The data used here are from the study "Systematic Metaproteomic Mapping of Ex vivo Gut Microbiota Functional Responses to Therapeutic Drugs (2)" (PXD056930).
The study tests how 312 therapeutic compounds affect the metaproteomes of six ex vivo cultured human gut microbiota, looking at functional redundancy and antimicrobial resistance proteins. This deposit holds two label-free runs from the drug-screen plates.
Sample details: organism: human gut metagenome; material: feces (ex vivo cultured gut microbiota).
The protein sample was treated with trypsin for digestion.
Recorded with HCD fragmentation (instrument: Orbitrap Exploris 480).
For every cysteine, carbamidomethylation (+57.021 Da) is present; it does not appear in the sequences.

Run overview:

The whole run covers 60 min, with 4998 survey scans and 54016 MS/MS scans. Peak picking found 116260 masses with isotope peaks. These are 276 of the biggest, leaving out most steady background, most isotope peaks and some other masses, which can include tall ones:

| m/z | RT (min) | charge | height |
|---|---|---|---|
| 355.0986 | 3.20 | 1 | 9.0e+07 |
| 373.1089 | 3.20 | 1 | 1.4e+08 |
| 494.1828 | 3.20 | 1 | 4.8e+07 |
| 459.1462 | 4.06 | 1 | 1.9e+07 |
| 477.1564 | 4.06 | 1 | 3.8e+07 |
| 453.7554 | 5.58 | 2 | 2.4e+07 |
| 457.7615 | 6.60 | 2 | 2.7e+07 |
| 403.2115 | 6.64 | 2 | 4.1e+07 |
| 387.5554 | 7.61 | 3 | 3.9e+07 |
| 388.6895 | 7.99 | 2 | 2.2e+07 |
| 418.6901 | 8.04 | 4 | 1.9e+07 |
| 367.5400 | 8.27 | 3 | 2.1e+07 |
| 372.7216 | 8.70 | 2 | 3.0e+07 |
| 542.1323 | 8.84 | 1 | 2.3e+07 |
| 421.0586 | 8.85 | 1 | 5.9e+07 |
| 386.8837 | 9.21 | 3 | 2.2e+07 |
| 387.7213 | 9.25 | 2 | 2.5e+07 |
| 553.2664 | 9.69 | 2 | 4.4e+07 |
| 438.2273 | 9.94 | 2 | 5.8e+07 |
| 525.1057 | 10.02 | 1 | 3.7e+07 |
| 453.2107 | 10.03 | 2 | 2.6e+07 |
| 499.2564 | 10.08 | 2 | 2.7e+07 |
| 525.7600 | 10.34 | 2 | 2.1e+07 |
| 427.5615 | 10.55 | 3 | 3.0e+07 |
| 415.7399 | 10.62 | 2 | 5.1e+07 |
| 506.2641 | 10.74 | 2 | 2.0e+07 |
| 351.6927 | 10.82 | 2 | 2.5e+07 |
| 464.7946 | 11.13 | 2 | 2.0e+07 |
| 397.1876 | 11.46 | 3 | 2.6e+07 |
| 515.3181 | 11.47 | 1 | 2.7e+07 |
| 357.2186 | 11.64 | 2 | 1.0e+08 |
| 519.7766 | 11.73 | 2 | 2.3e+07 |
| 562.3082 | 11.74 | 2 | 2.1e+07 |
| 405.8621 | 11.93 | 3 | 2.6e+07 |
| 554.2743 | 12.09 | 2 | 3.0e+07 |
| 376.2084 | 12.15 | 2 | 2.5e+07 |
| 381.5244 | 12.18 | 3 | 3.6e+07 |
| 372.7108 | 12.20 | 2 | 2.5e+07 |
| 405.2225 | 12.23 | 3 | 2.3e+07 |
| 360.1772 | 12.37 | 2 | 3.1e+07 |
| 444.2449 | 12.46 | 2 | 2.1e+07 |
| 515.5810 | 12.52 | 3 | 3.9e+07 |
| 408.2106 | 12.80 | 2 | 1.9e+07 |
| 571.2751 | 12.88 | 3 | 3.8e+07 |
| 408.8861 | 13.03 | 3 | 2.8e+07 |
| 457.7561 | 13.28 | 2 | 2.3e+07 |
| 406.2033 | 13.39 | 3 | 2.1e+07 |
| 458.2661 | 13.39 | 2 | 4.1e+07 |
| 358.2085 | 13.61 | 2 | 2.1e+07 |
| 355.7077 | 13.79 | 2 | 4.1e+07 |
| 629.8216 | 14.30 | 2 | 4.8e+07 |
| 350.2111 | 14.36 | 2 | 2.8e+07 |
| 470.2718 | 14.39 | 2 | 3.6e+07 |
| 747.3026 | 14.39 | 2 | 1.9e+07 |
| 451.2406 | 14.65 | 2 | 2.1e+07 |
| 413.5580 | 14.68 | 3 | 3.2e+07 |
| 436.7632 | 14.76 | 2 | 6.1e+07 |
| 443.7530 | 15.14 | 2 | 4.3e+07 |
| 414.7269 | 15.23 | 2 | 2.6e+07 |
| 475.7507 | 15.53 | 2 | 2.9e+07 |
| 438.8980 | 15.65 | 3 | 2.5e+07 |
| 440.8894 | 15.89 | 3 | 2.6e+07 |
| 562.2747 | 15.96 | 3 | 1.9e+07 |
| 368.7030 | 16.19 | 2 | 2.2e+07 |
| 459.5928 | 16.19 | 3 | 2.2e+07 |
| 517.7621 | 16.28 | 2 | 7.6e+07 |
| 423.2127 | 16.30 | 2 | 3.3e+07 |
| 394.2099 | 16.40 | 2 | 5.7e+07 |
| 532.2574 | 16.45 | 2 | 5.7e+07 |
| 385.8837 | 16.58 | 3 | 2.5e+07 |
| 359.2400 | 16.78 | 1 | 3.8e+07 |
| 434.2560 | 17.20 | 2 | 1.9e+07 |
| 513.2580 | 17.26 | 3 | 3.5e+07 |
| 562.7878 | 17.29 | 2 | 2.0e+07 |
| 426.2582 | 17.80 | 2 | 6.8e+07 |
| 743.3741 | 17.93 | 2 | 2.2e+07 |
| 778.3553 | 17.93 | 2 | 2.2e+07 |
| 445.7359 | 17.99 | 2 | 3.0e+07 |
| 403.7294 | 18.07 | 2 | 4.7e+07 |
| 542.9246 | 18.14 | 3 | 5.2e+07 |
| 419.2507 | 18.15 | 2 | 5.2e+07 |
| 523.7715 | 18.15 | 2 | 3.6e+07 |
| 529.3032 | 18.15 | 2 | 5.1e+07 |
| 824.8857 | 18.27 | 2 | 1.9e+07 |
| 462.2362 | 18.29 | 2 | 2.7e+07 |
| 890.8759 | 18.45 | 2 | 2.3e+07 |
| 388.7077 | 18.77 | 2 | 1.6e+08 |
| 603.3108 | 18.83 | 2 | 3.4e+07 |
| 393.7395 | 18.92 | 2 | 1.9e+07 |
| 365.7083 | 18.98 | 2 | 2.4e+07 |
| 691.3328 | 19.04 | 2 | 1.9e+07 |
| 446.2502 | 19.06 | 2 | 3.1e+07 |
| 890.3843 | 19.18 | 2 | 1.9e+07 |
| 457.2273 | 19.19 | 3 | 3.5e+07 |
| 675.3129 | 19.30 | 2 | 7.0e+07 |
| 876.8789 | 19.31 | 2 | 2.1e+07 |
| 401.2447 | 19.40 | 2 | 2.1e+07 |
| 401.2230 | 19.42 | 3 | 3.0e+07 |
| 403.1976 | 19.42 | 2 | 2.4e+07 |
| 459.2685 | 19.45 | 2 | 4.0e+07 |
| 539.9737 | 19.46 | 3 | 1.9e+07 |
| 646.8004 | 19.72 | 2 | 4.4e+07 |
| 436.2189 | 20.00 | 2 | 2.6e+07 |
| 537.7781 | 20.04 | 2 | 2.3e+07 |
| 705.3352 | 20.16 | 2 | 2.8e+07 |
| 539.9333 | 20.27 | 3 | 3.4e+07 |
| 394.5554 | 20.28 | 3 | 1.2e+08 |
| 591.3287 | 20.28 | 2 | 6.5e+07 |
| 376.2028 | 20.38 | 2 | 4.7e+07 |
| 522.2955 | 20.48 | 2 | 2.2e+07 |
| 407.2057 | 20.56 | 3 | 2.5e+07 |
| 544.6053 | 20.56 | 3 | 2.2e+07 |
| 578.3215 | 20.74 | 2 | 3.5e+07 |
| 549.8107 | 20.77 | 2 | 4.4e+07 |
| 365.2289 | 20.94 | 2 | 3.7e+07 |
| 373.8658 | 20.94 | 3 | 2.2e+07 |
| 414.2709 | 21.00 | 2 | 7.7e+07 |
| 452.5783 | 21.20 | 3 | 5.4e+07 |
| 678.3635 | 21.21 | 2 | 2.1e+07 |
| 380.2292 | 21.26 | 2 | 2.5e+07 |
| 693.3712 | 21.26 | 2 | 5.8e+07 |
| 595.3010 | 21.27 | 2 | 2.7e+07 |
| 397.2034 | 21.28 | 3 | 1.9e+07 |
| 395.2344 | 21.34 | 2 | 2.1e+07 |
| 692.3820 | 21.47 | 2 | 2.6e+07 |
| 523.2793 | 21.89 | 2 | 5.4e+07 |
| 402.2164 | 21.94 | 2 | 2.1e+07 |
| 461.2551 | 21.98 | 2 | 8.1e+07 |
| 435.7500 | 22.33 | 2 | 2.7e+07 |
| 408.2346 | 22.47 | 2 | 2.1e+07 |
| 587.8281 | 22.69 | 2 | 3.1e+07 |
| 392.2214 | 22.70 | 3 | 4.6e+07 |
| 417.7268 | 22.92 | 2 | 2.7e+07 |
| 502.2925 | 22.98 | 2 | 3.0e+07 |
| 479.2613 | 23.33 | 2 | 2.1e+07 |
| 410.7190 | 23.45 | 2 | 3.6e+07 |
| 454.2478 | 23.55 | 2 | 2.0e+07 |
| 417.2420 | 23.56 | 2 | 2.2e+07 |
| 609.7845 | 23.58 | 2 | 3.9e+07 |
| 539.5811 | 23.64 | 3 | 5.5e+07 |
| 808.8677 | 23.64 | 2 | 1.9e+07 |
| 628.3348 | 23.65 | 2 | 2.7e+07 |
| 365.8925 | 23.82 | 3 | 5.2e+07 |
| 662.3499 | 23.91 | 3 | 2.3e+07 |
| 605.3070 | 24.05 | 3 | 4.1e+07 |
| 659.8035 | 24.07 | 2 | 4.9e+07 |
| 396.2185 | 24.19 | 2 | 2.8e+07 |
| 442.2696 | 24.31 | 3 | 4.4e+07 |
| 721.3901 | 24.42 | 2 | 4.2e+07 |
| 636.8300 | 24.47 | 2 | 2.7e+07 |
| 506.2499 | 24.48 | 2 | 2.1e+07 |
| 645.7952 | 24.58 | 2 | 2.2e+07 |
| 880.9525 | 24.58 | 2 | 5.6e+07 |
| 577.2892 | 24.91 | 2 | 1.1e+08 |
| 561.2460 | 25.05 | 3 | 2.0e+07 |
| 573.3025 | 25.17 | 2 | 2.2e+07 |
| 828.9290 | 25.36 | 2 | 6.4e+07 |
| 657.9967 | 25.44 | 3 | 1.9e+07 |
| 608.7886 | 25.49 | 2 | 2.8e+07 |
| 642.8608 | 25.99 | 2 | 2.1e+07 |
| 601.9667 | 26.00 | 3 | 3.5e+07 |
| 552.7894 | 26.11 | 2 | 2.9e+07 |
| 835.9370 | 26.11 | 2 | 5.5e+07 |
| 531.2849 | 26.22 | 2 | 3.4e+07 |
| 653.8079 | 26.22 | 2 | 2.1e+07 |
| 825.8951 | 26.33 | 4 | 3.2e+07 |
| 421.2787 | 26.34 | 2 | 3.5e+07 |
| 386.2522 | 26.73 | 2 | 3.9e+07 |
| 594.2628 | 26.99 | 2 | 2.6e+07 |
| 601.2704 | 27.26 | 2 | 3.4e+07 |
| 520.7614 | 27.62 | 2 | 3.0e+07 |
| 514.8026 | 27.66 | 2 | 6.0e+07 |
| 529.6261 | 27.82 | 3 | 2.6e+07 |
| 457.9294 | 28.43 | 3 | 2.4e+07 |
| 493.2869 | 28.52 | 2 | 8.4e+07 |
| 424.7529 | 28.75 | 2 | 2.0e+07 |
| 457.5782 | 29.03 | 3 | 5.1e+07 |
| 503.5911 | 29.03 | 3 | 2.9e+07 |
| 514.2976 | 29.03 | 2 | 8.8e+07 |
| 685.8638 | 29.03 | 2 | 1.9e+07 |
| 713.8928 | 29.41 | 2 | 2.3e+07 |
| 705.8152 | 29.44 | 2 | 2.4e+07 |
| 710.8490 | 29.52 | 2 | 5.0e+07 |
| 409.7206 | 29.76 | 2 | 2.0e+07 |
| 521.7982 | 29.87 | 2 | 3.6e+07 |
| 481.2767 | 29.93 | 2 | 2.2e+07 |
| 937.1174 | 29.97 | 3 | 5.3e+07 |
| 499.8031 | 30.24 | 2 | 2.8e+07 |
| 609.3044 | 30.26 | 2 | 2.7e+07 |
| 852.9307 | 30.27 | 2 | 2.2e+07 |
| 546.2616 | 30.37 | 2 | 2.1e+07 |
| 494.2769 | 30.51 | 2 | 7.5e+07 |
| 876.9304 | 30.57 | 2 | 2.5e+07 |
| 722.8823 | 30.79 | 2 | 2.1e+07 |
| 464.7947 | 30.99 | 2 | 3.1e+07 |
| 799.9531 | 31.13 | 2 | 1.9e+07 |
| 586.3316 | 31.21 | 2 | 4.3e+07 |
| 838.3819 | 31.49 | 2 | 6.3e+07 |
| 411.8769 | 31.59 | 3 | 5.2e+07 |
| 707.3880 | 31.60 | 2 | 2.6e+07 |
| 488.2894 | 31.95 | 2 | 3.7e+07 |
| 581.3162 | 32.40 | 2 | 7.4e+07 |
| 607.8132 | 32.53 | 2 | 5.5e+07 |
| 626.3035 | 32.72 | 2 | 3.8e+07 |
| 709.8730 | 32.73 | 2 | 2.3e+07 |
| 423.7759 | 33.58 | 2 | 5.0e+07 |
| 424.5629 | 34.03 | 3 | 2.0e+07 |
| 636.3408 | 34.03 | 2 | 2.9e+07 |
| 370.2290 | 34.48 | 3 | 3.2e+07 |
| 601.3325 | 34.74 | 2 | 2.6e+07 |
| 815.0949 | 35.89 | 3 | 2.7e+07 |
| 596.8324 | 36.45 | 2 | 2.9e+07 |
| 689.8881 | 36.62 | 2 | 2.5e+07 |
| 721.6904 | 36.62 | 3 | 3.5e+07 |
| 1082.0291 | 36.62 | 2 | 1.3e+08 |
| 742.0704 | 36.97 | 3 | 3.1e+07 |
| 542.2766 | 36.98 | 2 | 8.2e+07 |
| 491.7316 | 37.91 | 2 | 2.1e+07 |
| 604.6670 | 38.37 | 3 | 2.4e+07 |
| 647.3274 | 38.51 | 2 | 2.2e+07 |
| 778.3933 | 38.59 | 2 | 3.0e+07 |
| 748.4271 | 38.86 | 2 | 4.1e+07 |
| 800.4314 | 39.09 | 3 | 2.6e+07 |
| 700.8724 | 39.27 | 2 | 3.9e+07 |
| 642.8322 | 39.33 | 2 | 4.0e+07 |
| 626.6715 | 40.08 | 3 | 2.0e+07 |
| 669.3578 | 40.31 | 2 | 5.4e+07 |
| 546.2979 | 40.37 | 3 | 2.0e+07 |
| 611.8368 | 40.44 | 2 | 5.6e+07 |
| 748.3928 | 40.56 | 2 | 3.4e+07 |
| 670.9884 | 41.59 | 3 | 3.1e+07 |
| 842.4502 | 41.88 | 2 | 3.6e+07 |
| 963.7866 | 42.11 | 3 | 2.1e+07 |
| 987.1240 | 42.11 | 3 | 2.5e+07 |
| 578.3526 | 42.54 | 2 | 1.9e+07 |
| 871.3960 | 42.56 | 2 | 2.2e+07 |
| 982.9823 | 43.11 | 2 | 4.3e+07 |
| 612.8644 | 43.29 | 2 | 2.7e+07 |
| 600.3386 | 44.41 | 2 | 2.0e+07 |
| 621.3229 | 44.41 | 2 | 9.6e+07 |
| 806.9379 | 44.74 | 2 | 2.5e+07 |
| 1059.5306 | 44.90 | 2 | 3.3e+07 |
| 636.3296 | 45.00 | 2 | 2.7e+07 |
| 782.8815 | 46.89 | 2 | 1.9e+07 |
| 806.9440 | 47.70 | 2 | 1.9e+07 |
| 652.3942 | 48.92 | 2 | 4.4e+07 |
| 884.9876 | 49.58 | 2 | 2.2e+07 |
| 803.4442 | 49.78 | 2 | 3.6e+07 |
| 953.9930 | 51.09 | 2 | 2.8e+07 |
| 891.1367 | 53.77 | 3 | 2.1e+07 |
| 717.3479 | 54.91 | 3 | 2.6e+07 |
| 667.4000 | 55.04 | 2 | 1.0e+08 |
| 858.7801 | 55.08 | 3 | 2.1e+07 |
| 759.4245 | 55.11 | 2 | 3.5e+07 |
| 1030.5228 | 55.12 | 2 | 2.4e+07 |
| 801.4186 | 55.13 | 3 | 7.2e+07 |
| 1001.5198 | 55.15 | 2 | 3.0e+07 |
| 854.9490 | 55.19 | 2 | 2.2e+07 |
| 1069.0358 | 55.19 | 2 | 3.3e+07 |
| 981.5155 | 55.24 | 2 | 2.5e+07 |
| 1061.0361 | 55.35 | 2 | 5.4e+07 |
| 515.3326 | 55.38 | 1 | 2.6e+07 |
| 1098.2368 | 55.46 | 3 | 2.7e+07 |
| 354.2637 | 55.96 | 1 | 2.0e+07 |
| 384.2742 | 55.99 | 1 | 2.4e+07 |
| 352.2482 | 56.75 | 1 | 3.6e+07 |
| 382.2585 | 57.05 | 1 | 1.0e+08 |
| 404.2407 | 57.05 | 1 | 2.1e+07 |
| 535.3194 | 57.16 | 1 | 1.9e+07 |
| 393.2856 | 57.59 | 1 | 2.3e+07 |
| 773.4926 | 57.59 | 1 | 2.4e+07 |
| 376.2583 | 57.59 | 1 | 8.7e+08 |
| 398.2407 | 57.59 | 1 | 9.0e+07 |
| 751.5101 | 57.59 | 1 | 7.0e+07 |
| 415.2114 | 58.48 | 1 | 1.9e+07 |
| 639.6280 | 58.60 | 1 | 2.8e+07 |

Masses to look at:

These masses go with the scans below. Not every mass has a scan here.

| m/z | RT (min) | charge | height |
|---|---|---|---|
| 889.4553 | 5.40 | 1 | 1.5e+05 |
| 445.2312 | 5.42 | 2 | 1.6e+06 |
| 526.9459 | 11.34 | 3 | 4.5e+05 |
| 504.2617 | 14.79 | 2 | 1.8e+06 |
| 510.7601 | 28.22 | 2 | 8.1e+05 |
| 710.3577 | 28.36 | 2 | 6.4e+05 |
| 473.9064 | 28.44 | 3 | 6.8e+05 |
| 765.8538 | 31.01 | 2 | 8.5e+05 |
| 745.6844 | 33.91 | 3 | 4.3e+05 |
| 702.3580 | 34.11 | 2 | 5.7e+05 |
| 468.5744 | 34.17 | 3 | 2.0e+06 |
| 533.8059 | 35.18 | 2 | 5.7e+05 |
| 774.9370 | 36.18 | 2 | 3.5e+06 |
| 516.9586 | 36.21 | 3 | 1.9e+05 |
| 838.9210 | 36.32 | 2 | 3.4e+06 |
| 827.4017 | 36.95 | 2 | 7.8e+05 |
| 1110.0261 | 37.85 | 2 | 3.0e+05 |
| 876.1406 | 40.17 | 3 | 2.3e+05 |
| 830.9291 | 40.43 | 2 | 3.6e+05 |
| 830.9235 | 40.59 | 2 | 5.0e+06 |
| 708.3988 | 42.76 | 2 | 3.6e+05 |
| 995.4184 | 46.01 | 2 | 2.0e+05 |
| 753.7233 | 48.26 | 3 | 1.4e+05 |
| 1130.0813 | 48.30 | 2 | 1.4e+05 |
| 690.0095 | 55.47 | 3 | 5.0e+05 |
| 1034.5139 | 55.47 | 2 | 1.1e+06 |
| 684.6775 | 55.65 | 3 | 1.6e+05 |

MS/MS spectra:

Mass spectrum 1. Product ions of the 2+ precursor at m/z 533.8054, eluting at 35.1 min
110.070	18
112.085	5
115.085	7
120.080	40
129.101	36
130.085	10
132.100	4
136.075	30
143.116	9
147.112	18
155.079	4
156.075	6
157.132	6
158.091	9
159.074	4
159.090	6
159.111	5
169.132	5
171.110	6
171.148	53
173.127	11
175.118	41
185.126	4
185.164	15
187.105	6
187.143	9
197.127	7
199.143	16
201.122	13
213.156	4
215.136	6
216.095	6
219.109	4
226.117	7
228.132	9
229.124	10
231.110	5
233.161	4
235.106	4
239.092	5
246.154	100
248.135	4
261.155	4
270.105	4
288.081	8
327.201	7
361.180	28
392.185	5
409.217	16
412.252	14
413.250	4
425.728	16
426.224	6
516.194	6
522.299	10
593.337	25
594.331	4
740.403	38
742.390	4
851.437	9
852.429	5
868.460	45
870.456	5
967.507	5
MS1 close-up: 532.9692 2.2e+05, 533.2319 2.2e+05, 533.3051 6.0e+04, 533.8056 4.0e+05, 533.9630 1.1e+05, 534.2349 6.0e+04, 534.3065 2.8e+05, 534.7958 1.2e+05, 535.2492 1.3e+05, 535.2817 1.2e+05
Interpretation: VVQFALYAR (prob. 99%)
Interpreted peaks:
175.118,y1
246.154,y2
409.217,y3
522.299,y4
593.337,y5
740.403,y6
868.460,y7
199.143,b2
327.201,b3
158.091,y1-17
851.437,y7-17
426.224,y7-17^2
171.148,a2
157.132,internal AL-28
185.126,internal AL
219.109,internal FA
228.132,internal VQ
235.106,internal YA
112.085,imm(R-17)
120.080,imm(F)
136.075,imm(Y)

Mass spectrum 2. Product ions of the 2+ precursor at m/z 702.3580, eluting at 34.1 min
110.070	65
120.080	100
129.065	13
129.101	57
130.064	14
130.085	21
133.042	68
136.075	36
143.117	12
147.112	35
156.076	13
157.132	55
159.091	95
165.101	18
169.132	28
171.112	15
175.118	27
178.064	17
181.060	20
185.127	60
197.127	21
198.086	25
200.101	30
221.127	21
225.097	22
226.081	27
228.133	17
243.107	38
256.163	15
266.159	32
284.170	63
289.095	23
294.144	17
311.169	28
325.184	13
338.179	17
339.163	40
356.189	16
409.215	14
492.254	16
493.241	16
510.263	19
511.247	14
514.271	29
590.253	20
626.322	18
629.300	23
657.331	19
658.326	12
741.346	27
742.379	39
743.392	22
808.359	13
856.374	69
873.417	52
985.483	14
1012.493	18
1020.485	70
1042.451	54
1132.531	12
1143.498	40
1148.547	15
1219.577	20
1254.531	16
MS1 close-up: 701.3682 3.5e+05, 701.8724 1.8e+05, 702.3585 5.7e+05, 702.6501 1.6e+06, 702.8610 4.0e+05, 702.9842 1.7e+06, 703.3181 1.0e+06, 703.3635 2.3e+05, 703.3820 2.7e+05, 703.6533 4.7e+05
Interpretation: ALAQFMLDTHTR (prob. 99%)
Interpreted peaks:
175.118,y1
514.271,y4
629.300,y5
742.379,y6
873.417,y7
1020.485,y8
1148.547,y9
1219.577,y10
185.127,b2
256.163,b3
658.326,y11-17^2
157.132,a2
110.070,imm(H)
120.080,imm(F)

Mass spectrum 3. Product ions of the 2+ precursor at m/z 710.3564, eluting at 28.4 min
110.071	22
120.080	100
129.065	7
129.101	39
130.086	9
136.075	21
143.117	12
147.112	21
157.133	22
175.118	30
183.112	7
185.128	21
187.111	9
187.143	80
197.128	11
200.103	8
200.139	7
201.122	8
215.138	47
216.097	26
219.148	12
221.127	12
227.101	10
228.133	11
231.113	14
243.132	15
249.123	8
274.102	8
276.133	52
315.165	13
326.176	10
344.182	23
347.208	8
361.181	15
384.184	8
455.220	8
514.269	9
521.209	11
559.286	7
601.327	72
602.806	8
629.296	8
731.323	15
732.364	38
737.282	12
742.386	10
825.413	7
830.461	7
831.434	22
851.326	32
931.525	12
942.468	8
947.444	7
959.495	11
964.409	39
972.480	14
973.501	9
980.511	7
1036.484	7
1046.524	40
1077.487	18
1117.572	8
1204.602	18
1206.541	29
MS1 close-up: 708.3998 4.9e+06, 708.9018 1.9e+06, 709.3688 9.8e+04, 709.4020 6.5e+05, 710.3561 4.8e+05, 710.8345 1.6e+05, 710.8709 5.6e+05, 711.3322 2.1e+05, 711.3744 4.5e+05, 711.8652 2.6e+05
Compared with scan 2, this peptide measures about 16.00 Da heavier. Shared peaks include scan 2's b2, y1, y4, y5 and y6. Shifted by that mass: scan 2's y8 to 1036.484.
Interpretation: ALAQFM[Oxidation]LDTHTR (prob. 99%)
Interpreted peaks:
175.118,y1
514.269,y4
629.296,y5
742.386,y6
1036.484,y8
185.128,b2
825.413,y7-64
972.480,y8-64
157.133,a2
110.071,imm(H)
120.080,imm(F)

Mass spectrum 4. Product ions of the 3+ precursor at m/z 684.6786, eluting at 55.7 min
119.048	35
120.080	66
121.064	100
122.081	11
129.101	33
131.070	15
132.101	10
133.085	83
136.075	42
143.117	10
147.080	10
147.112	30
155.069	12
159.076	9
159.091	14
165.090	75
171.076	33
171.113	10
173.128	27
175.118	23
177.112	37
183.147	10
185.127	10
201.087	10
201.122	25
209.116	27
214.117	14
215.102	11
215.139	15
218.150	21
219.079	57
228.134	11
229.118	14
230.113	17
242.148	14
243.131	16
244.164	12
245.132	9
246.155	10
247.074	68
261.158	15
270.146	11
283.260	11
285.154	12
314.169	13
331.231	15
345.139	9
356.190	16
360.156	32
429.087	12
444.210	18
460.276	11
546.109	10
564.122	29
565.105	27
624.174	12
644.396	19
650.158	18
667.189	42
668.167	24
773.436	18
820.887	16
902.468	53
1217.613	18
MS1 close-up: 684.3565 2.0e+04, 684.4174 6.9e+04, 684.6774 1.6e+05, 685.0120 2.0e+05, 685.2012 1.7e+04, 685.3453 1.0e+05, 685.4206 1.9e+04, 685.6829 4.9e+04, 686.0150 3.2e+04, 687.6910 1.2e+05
Interpretation: DMLFTGAVDTVEEALEIAK (prob. 99%)
Interpreted peaks:
147.112,y1
218.150,y2
331.231,y3
460.276,y4
644.396,y6
773.436,y7
902.468,y8
1217.613,y11
247.074,b2
360.156,b3
129.101,y1-18
201.122,y2-17
219.079,a2
228.134,internal GAV
230.113,internal TGA
314.169,internal EAL
120.080,imm(F)

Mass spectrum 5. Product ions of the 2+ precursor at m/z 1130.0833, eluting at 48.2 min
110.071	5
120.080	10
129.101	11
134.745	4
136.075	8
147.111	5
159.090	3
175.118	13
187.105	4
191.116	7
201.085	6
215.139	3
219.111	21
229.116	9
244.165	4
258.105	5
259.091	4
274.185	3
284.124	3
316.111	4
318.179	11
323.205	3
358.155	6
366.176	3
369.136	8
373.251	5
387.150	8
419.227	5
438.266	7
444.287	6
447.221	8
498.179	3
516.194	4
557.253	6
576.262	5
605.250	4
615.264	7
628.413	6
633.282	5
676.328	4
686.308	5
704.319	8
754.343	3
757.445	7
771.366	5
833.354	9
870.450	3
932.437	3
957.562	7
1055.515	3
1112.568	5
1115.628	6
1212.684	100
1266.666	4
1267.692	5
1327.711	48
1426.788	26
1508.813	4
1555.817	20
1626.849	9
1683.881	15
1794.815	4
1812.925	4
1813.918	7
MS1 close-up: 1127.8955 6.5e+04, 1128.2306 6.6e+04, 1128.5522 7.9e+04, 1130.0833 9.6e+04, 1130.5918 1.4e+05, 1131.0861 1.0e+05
Interpretation: AFVEEGAEVDPSATVEALAVVR (prob. 99%)
Interpreted peaks:
175.118,y1
274.185,y2
373.251,y3
444.287,y4
628.413,y6
757.445,y7
957.562,y9
1115.628,y11
1212.684,y12
1327.711,y13
1426.788,y14
1555.817,y15
1626.849,y16
1683.881,y17
1812.925,y18
219.111,b2
318.179,b3
447.221,b4
576.262,b5
633.282,b6
704.319,b7
833.354,b8
932.437,b9
615.264,b6-18
686.308,b7-18
191.116,a2
419.227,a4
676.328,a7
201.085,internal AE
229.116,internal VE
258.105,internal EGA
259.091,internal EE
316.111,internal EEG
358.155,internal VEE
387.150,internal EEGA
120.080,imm(F)
1813.918,y18 13C

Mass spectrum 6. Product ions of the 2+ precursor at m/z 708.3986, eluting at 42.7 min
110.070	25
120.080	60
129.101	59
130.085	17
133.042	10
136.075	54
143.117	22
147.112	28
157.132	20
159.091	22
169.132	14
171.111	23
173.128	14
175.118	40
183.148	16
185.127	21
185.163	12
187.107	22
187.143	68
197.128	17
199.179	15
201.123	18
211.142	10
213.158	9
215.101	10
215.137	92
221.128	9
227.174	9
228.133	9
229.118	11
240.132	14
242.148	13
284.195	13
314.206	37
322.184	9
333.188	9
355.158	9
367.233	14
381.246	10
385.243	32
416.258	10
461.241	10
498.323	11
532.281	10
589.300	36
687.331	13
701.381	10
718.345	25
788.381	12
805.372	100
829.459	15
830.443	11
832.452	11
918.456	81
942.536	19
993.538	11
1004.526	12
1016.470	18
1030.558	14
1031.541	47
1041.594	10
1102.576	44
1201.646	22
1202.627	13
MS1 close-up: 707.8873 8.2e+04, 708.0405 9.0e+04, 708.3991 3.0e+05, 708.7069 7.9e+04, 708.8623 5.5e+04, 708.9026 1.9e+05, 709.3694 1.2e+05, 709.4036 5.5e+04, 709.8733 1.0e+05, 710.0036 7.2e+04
Interpretation: TLVALLSEGASGAAR (prob. 99%)
Interpreted peaks:
175.118,y1
461.241,y5
532.281,y6
589.300,y7
718.345,y8
805.372,y9
918.456,y10
1031.541,y11
1102.576,y12
1201.646,y13
215.137,b2
314.206,b3
385.243,b4
498.323,b5
197.128,b2-18
367.233,b4-18
187.143,a2
143.117,internal VA-28
157.132,internal AL-28
171.111,internal VA
173.128,internal LS-28
185.127,internal AL
185.163,internal LV-28
199.179,internal LL-28
201.123,internal LS
213.158,internal LV
227.174,internal LL
284.195,internal LVA

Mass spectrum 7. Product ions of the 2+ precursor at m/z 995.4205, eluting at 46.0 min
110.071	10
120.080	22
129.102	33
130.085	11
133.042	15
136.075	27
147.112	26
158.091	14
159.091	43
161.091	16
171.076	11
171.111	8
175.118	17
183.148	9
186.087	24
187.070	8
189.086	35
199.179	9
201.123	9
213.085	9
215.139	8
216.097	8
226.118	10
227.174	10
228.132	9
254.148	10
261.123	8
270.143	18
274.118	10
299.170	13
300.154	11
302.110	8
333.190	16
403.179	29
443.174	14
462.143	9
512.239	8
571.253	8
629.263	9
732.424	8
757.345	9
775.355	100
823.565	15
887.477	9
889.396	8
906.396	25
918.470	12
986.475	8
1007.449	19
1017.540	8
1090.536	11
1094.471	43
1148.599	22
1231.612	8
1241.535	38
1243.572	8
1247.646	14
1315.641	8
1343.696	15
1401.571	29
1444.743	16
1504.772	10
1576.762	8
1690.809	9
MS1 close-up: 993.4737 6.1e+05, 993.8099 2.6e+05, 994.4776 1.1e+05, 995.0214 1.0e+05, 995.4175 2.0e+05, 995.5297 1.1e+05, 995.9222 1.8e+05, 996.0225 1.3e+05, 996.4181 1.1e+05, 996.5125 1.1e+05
Interpretation: TSVDWCFSTMPSEEWK (prob. 99%)
Interpreted peaks:
147.112,y1
333.190,y2
775.355,y6
906.396,y7
1007.449,y8
1094.471,y9
1241.535,y10
1401.571,y11
189.086,b2
403.179,b4
129.102,y1-18
130.085,y1-17
757.345,y6-18
171.076,b2-18
270.143,b3-18
571.253,b5-18
161.091,a2
274.118,internal DW-28
302.110,internal DW
443.174,internal PSEE
462.143,internal DWC
120.080,imm(F)
133.042,imm(C(cam))
159.091,imm(W)

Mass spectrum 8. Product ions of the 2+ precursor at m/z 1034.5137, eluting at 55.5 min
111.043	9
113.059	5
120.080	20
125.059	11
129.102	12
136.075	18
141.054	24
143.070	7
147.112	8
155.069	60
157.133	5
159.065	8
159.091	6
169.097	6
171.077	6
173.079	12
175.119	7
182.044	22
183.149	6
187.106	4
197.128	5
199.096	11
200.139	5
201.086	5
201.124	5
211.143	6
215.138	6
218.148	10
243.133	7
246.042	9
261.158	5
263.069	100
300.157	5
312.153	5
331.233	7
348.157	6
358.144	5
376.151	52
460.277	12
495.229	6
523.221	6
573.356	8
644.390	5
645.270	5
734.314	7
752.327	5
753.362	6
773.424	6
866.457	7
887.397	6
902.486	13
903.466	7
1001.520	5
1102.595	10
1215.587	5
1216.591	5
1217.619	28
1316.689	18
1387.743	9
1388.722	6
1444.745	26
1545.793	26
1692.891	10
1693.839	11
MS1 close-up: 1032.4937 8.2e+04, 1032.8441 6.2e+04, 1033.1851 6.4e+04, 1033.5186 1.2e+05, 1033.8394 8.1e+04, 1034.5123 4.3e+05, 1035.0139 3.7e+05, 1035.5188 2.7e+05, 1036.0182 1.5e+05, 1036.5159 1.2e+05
Compared with scan 4, this peptide measures about 16.00 Da heavier. The peaks in common include scan 4's y1, y2, y3, y4, y6, y8 and y11. Moved by the same mass: scan 4's b2 to 263.069, b3 to 376.151.
Interpretation: DM[Oxidation]LFTGAVDTVEEALEIAK (prob. 99%)
Interpreted peaks:
147.112,y1
218.148,y2
331.233,y3
460.277,y4
573.356,y5
644.390,y6
902.486,y8
1102.595,y10
1217.619,y11
1316.689,y12
1387.743,y13
1444.745,y14
1545.793,y15
903.466,y17^2
263.069,b2
376.151,b3
523.221,b4
752.327,b7
129.102,y1-18
200.139,y2-18
201.124,y2-17
312.153,b3-64
358.144,b3-18
734.314,b7-18
348.157,a3
495.229,a4
201.086,internal EA
215.138,internal LE-28
243.133,internal LE
261.158,internal LF
120.080,imm(F)

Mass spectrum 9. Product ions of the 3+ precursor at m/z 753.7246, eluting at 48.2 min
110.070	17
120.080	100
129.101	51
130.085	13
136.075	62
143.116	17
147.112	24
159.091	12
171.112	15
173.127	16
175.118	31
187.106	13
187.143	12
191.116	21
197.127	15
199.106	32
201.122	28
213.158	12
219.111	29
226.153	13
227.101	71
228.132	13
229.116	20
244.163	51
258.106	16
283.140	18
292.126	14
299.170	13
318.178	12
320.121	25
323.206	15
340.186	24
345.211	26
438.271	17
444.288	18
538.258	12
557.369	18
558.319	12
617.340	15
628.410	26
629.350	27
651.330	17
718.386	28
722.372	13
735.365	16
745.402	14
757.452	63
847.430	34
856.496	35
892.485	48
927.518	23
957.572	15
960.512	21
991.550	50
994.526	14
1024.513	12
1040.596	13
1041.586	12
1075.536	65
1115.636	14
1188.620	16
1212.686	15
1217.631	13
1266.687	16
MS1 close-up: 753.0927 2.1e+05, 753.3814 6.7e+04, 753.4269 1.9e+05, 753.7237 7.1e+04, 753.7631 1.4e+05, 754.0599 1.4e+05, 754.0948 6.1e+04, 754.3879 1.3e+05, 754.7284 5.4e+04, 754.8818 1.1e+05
Same neutral mass as scan 5, in a different charge state and at about the same time. Shared peaks include scan 5's b3, y1, y4, y6, y7, y9, y11 and y12.
Interpretation: AFVEEGAEVDPSATVEALAVVR (prob. 90%)
Interpreted peaks:
175.118,y1
444.288,y4
557.369,y5
628.410,y6
757.452,y7
957.572,y9
1115.636,y11
558.319,y11^2
1212.686,y12
219.111,b2
318.178,b3
191.116,a2
258.106,internal EGA
120.080,imm(F)

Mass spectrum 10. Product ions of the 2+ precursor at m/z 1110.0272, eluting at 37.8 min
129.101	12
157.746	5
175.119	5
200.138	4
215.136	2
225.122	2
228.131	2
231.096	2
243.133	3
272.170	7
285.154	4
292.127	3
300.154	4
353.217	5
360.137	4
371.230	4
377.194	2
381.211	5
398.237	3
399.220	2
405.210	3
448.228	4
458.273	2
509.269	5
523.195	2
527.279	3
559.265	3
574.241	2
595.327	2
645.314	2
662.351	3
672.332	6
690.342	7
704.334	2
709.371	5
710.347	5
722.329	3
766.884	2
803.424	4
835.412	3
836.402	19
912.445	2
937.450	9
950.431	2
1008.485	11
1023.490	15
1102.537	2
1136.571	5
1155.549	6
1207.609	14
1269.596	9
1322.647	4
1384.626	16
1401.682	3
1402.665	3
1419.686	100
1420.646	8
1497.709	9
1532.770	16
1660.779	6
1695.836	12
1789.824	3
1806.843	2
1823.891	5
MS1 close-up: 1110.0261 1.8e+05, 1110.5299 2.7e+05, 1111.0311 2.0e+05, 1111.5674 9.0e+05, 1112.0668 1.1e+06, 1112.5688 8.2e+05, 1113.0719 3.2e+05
Interpretation: AKTEEYIDNFATPYQAAMR (prob. 99%)
Interpreted peaks:
175.119,y1
377.194,y3
448.228,y4
836.402,y7
937.450,y8
1008.485,y9
1155.549,y10
1269.596,y11
1384.626,y12
1497.709,y13
1660.779,y14
1789.824,y15
200.138,b2
559.265,b5
722.329,b6
835.412,b7
950.431,b8
360.137,internal TEE

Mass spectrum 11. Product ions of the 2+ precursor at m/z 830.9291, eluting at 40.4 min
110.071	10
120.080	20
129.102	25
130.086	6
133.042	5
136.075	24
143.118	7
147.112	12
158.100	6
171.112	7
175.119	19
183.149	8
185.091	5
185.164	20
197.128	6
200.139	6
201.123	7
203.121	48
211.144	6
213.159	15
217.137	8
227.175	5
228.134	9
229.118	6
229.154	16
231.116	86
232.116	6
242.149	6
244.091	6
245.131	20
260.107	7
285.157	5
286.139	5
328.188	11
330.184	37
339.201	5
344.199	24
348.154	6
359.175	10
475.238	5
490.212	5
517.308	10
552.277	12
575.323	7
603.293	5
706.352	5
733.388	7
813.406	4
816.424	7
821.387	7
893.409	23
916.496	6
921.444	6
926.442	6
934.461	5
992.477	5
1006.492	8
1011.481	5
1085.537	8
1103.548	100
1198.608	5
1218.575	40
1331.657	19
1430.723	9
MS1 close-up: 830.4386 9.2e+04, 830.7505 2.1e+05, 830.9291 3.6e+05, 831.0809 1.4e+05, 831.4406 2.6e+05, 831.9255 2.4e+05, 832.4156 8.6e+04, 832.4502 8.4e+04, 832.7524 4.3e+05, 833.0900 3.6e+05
Interpretation: MVVIDPICTDTLAGR (prob. 90%)
Interpreted peaks:
175.119,y1
517.308,y5
733.388,y7
893.409,y8
1006.492,y9
1103.548,y10
552.277,y10^2
1218.575,y11
1331.657,y12
1430.723,y13
231.116,b2
330.184,b3
1085.537,y10-18
203.121,a2
183.149,internal PI-28
185.164,internal VI-28
201.123,internal ID-28
211.144,internal PI
213.159,internal VI
229.118,internal ID
242.149,internal LAG
328.188,internal VID
133.042,imm(C(cam))

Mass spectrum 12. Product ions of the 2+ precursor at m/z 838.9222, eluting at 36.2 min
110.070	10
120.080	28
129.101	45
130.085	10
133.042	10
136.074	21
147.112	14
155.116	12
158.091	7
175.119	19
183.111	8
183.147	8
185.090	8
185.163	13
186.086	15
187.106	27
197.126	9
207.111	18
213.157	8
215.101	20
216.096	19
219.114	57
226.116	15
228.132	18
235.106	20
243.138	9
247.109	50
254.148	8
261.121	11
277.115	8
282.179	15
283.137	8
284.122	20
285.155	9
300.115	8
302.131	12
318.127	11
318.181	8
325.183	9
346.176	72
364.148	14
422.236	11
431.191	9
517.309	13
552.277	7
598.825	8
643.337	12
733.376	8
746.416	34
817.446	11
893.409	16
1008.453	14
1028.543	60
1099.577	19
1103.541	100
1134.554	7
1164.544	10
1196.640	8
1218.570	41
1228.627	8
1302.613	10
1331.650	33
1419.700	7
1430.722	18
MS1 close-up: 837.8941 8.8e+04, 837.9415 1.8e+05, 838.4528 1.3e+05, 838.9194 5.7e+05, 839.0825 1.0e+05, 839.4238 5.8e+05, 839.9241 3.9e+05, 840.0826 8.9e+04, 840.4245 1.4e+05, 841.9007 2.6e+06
Compared with scan 11, the neutral mass is about 15.99 Da heavier. Recurring here: scan 11's y5, y7, y8, y10, y10^2, y11, y12 and y13. Shifted by that mass: that scan's b2 to 247.109, b3 to 346.176.
Interpretation: M[Oxidation]VVIDPICTDTLAGR (prob. 99%)
Interpreted peaks:
175.119,y1
517.309,y5
733.376,y7
893.409,y8
1103.541,y10
552.277,y10^2
1218.570,y11
1331.650,y12
1430.722,y13
247.109,b2
346.176,b3
158.091,y1-17
183.111,b2-64
282.179,b3-64
219.114,a2
318.181,a3
300.115,internal TDT-18
318.127,internal TDT
133.042,imm(C(cam))

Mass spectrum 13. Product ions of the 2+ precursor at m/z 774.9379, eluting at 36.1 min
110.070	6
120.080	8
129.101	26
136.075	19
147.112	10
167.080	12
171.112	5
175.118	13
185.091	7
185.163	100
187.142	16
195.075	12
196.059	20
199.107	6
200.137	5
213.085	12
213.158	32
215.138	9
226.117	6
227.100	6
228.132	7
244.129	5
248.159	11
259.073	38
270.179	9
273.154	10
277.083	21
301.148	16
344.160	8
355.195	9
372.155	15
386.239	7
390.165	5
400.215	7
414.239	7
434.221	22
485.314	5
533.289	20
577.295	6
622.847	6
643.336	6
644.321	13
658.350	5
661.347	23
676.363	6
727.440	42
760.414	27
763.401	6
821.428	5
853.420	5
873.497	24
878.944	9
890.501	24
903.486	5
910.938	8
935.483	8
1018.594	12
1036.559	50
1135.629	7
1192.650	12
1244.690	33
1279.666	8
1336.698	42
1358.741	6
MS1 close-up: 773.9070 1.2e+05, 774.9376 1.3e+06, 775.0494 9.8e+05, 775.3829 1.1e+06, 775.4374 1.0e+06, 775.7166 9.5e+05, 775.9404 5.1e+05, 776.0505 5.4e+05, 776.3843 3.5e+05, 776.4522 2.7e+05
Interpretation: VIGSGVYLVQVGETK (prob. 99%)
Interpreted peaks:
147.112,y1
248.159,y2
434.221,y4
533.289,y5
661.347,y6
760.414,y7
873.497,y8
1036.559,y9
1135.629,y10
1192.650,y11
1336.698,y13
213.158,b2
270.179,b3
676.363,b7
129.101,y1-18
643.336,y6-18
644.321,y6-17
658.350,b7-18
185.163,a2
171.112,internal IG
200.137,internal VQ-28
226.117,internal SGV-18
228.132,internal VQ
244.129,internal SGV
301.148,internal GSGV
136.075,imm(Y)
Likely interfering peptide: EM[Oxidation]LLDAM[Oxidation]ENPEKYPQLTIR/3 at m/z 775.05, with y1 175.118, b2 277.083, b3 390.165, y6 727.440, y7 890.501, y8 1018.594, y10 1244.690, y11 1358.741

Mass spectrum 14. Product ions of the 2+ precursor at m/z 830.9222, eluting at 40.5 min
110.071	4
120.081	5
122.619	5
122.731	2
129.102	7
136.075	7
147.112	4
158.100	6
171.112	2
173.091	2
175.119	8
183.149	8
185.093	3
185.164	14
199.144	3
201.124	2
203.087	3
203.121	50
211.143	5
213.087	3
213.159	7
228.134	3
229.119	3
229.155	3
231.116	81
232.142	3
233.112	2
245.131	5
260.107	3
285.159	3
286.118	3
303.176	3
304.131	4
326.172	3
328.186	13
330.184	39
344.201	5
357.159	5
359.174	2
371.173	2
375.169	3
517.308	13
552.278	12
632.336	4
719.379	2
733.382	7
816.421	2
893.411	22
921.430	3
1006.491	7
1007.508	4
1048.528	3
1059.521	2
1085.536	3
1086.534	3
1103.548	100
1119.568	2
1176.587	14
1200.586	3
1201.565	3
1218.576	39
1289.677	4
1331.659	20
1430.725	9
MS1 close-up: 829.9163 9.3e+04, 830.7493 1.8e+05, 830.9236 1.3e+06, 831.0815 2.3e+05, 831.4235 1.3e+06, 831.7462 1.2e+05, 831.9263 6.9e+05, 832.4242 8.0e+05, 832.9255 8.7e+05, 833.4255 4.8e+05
The same precursor as scan 11 and at about the same time. The peaks in common include scan 11's y7, y8, y9, y10, y10^2, y11, y12 and y13.
Interpretation: MVVIDPICTDTLAGR (prob. 99%)
Interpreted peaks:
175.119,y1
232.142,y2
303.176,y3
517.308,y5
632.336,y6
733.382,y7
893.411,y8
1006.491,y9
1103.548,y10
552.278,y10^2
1218.576,y11
1331.659,y12
1430.725,y13
231.116,b2
330.184,b3
1085.536,y10-18
203.121,a2
183.149,internal PI-28
185.093,internal DP-28
185.164,internal VI-28
199.144,internal VV
201.124,internal ID-28
211.143,internal PI
213.087,internal DP
213.159,internal VI
229.119,internal ID
326.172,internal IDP
328.186,internal VID
357.159,internal ICT-18
371.173,internal PIC
375.169,internal ICT
1086.534,y10-18 13C

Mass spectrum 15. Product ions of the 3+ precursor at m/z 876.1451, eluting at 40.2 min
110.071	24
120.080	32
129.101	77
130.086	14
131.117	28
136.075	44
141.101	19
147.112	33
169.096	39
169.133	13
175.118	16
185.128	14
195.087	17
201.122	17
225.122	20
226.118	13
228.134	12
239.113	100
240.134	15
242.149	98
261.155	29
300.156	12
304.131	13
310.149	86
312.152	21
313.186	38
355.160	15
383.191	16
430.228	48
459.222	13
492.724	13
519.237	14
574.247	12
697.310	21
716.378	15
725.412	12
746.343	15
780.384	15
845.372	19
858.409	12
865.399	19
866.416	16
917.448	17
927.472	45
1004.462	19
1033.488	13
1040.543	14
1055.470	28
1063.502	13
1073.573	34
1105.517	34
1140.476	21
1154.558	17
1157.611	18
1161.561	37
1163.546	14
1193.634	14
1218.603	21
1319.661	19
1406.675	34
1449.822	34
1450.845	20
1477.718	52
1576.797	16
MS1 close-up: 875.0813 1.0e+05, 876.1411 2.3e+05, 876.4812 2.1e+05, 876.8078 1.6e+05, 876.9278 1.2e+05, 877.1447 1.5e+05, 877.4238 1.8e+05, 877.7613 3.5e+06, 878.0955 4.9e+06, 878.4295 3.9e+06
Interpretation: LQAPAPAADVQDPALKLPADLTPADK (prob. 90%)
Interpreted peaks:
147.112,y1
430.228,y4
927.472,y9
1040.543,y10
1449.822,y14
725.412,y14^2
1073.573,y21^2
1157.611,y23^2
242.149,b2
313.186,b3
129.101,y1-18
130.086,y1-17
225.122,b2-17
240.134,internal APA
300.156,internal ADL
355.160,internal PAAD

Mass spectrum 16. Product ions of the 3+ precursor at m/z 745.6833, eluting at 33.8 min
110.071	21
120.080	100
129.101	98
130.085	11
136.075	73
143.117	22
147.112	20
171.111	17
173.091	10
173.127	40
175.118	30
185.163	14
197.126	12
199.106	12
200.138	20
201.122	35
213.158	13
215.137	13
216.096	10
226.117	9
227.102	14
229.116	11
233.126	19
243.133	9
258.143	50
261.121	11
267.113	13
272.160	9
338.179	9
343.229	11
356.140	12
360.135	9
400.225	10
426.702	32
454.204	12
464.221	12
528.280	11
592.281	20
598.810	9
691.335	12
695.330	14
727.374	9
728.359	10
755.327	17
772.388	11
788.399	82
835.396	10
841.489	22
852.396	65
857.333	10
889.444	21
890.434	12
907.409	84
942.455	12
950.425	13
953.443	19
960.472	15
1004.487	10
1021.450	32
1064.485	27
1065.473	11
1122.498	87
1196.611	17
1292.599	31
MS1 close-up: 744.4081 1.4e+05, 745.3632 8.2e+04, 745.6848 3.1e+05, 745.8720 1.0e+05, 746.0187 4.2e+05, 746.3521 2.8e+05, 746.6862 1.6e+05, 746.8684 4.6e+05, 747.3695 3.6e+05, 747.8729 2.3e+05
Against scan 10, the neutral mass is about 15.99 Da heavier. Shared peaks include that scan's b2 and y1. Moved by the same mass: that scan's y4 to 464.221, y7 to 852.396, y8 to 953.443.
Interpretation: AKTEEYIDNFATPYQAAM[Oxidation]R (prob. 90%)
Interpreted peaks:
175.118,y1
464.221,y4
592.281,y5
852.396,y7
426.702,y7^2
953.443,y8
200.138,b2
1064.485,b9
400.225,y4-64
788.399,y7-64
889.444,y8-64
360.135,internal TEE
120.080,imm(F)
136.075,imm(Y)

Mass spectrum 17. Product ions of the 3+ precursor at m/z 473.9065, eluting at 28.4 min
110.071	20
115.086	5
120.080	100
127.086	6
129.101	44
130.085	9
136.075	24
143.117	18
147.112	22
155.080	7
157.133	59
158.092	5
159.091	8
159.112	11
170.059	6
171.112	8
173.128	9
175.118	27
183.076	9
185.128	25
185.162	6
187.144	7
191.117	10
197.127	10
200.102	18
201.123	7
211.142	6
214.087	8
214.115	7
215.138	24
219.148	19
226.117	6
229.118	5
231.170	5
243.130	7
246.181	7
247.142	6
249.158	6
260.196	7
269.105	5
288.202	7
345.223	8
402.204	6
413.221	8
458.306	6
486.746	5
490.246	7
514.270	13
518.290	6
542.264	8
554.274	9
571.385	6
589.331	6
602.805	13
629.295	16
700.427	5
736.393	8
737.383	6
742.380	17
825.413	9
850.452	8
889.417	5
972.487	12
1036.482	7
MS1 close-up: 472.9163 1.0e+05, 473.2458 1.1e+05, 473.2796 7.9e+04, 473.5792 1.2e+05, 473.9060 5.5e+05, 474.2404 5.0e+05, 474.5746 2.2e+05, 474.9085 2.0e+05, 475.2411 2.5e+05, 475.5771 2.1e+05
Same neutral mass as scan 3, at another charge and at about the same time. Shared peaks include that scan's b2, y1, y4, y5, y6 and y8.
Interpretation: ALAQFM[Oxidation]LDTHTR (prob. 99%)
Interpreted peaks:
175.118,y1
413.221,y3
514.270,y4
629.295,y5
742.380,y6
889.417,y7
1036.482,y8
185.128,b2
158.092,y1-17
825.413,y7-64
972.487,y8-64
157.133,a2
110.071,imm(H)
120.080,imm(F)

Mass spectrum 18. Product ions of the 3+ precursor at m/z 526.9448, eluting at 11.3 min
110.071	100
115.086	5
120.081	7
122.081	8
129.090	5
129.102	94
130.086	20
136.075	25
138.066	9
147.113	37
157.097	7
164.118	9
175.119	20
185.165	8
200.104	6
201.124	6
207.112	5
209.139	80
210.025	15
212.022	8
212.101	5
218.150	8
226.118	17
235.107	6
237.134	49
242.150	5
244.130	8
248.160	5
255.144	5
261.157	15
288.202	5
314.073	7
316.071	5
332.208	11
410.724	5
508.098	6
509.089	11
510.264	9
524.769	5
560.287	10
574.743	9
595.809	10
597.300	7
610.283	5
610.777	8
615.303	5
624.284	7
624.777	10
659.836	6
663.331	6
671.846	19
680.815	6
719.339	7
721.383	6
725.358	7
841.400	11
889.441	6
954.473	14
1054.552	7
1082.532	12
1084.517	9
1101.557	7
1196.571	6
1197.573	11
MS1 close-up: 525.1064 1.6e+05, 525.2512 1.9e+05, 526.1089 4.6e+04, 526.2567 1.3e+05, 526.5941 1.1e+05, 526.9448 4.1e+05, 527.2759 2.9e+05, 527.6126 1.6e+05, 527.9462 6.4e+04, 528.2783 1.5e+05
Interpretation: HVLQGERPMAAQNK (prob. 99%)
Interpreted peaks:
147.113,y1
261.157,y2
1101.557,y10
615.303,y11^2
671.846,y12^2
721.383,y13^2
237.134,b2
410.724,b7^2
524.769,b9^2
560.287,b10^2
595.809,b11^2
659.836,b12^2
129.102,y1-18
130.086,y1-17
244.130,y2-17
1084.517,y10-17
663.331,y12-17^2
332.208,b3-18
209.139,a2
200.104,internal AQ
242.150,internal LQ
110.071,imm(H)

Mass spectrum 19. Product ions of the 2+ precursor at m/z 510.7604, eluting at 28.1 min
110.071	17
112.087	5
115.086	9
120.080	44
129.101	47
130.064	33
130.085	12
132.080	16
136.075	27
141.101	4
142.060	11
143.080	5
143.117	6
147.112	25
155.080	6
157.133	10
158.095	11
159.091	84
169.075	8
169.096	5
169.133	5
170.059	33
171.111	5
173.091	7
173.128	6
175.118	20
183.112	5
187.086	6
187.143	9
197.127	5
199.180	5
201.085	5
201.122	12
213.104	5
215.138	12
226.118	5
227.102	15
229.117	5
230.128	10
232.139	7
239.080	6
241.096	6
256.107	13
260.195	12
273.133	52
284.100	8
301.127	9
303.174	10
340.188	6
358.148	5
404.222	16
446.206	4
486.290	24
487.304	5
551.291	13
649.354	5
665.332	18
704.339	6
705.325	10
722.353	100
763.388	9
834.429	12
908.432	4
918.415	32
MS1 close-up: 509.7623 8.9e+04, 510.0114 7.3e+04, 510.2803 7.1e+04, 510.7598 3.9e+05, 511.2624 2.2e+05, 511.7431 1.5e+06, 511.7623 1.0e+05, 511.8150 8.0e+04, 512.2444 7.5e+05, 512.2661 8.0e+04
Interpretation: WANYPEIK (prob. 99%)
Interpreted peaks:
147.112,y1
260.195,y2
486.290,y4
649.354,y5
763.388,y6
834.429,y7
129.101,y1-18
130.085,y1-17
230.128,a2
136.075,imm(Y)
159.091,imm(W)
Likely interfering peptide: NWGNFTAGR/2 at m/z 511.74, with y1 175.118, y2 232.139, b2 301.127, y3 303.174, b3 358.148, y4 404.222, y5 551.291, y6 665.332, y7 722.353, y8 908.432

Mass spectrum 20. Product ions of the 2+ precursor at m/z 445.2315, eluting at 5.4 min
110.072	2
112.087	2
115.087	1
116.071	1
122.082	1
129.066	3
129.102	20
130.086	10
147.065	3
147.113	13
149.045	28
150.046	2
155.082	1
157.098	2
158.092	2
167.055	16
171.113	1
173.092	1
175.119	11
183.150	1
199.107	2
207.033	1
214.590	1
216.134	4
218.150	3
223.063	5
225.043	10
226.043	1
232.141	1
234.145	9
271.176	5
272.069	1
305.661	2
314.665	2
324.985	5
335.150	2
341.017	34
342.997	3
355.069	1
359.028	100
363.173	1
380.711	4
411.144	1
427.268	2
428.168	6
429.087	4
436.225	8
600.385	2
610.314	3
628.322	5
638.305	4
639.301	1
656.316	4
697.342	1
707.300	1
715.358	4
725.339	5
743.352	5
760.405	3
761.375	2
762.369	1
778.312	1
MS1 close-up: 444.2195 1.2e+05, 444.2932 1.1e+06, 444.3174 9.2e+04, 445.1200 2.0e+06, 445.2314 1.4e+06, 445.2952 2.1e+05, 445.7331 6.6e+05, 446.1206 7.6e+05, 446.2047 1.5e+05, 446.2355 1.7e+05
Interpretation: ECRPLSK (prob. 95%)
Interpreted peaks:
147.113,y1
234.145,y2
600.385,y5
760.405,y6
380.711,y6^2
656.316,b5
743.352,b6
129.102,y1-18
130.086,y1-17
216.134,y2-18
272.069,b2-18
428.168,b3-18
638.305,b5-18
639.301,b5-17
725.339,b6-18
363.173,b6-18^2
628.322,a5
715.358,a6
436.225,p-18^2
112.087,imm(R-17)

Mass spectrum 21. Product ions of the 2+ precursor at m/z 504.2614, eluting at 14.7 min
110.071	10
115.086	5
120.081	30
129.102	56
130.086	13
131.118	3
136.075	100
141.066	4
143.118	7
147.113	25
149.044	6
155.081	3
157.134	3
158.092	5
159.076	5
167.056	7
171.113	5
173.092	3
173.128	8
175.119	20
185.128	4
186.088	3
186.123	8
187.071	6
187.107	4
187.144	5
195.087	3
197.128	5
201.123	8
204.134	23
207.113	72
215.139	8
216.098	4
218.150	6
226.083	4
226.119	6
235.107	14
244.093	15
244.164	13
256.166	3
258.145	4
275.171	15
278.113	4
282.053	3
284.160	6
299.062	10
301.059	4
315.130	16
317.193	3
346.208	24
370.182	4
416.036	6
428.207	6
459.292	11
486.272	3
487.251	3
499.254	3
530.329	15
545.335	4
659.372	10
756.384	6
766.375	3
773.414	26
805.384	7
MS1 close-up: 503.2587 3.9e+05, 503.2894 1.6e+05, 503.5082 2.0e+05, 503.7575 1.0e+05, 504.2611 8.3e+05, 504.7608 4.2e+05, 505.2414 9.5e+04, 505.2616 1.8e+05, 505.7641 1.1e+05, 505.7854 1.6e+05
Interpretation: AYNEAIAAGK (prob. 99%)
Interpreted peaks:
147.113,y1
204.134,y2
275.171,y3
346.208,y4
459.292,y5
530.329,y6
659.372,y7
773.414,y8
235.107,b2
129.102,y1-18
130.086,y1-17
186.123,y2-18
187.107,y2-17
258.145,y3-17
756.384,y8-17
207.113,a2
157.134,internal AI-28
185.128,internal AI
216.098,internal NE-28
226.083,internal NE-18
244.093,internal NE
256.166,internal AIA
278.113,internal YN
315.130,internal NEA
136.075,imm(Y)

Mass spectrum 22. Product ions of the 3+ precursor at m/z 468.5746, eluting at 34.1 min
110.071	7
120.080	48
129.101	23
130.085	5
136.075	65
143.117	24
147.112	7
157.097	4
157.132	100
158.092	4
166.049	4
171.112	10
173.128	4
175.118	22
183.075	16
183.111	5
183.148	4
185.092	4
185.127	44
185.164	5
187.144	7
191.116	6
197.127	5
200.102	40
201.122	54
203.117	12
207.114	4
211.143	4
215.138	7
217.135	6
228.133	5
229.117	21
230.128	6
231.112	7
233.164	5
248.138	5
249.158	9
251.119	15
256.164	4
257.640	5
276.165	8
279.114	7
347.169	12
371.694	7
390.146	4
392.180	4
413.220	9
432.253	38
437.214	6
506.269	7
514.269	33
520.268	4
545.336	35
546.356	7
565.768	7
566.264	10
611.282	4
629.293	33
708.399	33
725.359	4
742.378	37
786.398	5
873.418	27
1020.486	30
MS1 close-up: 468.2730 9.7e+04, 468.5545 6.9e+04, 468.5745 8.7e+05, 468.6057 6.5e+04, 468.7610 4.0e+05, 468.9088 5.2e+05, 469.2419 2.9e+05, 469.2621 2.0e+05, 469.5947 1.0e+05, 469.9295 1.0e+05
The same neutral mass as scan 2, in a different charge state and at about the same time. The peaks in common include scan 2's b2, b3, y1, y4, y5, y6, y7 and y8.
Interpretation: ALAQFMLDTHTR (prob. 99%)
Interpreted peaks:
175.118,y1
276.165,y2
413.220,y3
207.114,y3^2
514.269,y4
257.640,y4^2
629.293,y5
742.378,y6
371.694,y6^2
873.418,y7
437.214,y7^2
1020.486,y8
185.127,b2
256.164,b3
158.092,y1-17
611.282,y5-18
725.359,y6-17
565.768,y9-18^2
566.264,y9-17^2
157.132,a2
200.102,internal AQ
201.122,internal LD-28
229.117,internal LD
251.119,internal FM-28
279.114,internal FM
347.169,internal AQF
110.071,imm(H)
120.080,imm(F)

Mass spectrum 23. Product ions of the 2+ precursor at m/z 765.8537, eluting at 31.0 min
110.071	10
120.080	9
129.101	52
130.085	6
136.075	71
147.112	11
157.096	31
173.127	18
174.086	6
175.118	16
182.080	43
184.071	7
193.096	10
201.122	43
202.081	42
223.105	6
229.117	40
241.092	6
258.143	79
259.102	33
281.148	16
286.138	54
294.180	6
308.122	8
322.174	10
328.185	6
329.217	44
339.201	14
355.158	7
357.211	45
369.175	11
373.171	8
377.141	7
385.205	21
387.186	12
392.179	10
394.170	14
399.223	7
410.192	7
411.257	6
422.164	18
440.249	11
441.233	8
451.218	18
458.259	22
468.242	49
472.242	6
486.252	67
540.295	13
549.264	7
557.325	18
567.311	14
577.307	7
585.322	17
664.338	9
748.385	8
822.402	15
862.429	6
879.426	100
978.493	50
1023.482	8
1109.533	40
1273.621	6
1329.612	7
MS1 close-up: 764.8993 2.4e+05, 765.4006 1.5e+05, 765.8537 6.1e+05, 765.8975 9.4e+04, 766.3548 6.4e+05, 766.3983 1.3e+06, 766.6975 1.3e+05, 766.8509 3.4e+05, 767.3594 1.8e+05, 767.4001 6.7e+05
Interpretation: NSGYMVGGTSPFGTR (prob. 99%)
Interpreted peaks:
175.118,y1
577.307,y5
664.338,y6
822.402,y8
879.426,y9
978.493,y10
1109.533,y11
1329.612,y13
202.081,b2
259.102,b3
422.164,b4
184.071,b2-18
241.092,b3-18
174.086,a2
394.170,a4
286.138,internal TSP
308.122,internal SGY
120.080,imm(F)
136.075,imm(Y)

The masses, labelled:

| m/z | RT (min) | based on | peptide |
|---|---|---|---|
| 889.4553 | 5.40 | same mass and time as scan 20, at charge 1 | ECRPLSK |
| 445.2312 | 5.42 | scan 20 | ECRPLSK |
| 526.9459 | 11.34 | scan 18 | HVLQGERPMAAQNK |
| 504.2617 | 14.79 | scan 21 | AYNEAIAAGK |
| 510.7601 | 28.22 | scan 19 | WANYPEIK |
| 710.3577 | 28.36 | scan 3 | ALAQFM[Oxidation]LDTHTR |
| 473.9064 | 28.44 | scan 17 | ALAQFM[Oxidation]LDTHTR |
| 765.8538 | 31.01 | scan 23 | NSGYMVGGTSPFGTR |
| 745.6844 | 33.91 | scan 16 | AKTEEYIDNFATPYQAAM[Oxidation]R |
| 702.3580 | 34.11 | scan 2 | ALAQFMLDTHTR |
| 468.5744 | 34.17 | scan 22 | ALAQFMLDTHTR |
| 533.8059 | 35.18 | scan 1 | VVQFALYAR |
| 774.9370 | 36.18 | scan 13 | VIGSGVYLVQVGETK |
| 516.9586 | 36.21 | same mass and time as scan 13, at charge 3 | VIGSGVYLVQVGETK |
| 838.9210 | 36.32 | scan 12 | M[Oxidation]VVIDPICTDTLAGR |
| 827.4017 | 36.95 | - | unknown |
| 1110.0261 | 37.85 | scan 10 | AKTEEYIDNFATPYQAAMR |
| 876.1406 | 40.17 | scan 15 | LQAPAPAADVQDPALKLPADLTPADK |
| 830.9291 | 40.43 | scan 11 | MVVIDPICTDTLAGR |
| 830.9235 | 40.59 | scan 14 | MVVIDPICTDTLAGR |
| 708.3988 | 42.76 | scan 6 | TLVALLSEGASGAAR |
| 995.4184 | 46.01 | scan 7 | TSVDWCFSTMPSEEWK |
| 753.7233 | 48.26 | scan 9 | AFVEEGAEVDPSATVEALAVVR |
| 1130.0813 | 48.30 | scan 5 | AFVEEGAEVDPSATVEALAVVR |
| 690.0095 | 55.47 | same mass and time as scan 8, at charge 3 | DM[Oxidation]LFTGAVDTVEEALEIAK |
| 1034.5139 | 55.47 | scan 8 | DM[Oxidation]LFTGAVDTVEEALEIAK |
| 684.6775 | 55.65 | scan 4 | DMLFTGAVDTVEEALEIAK |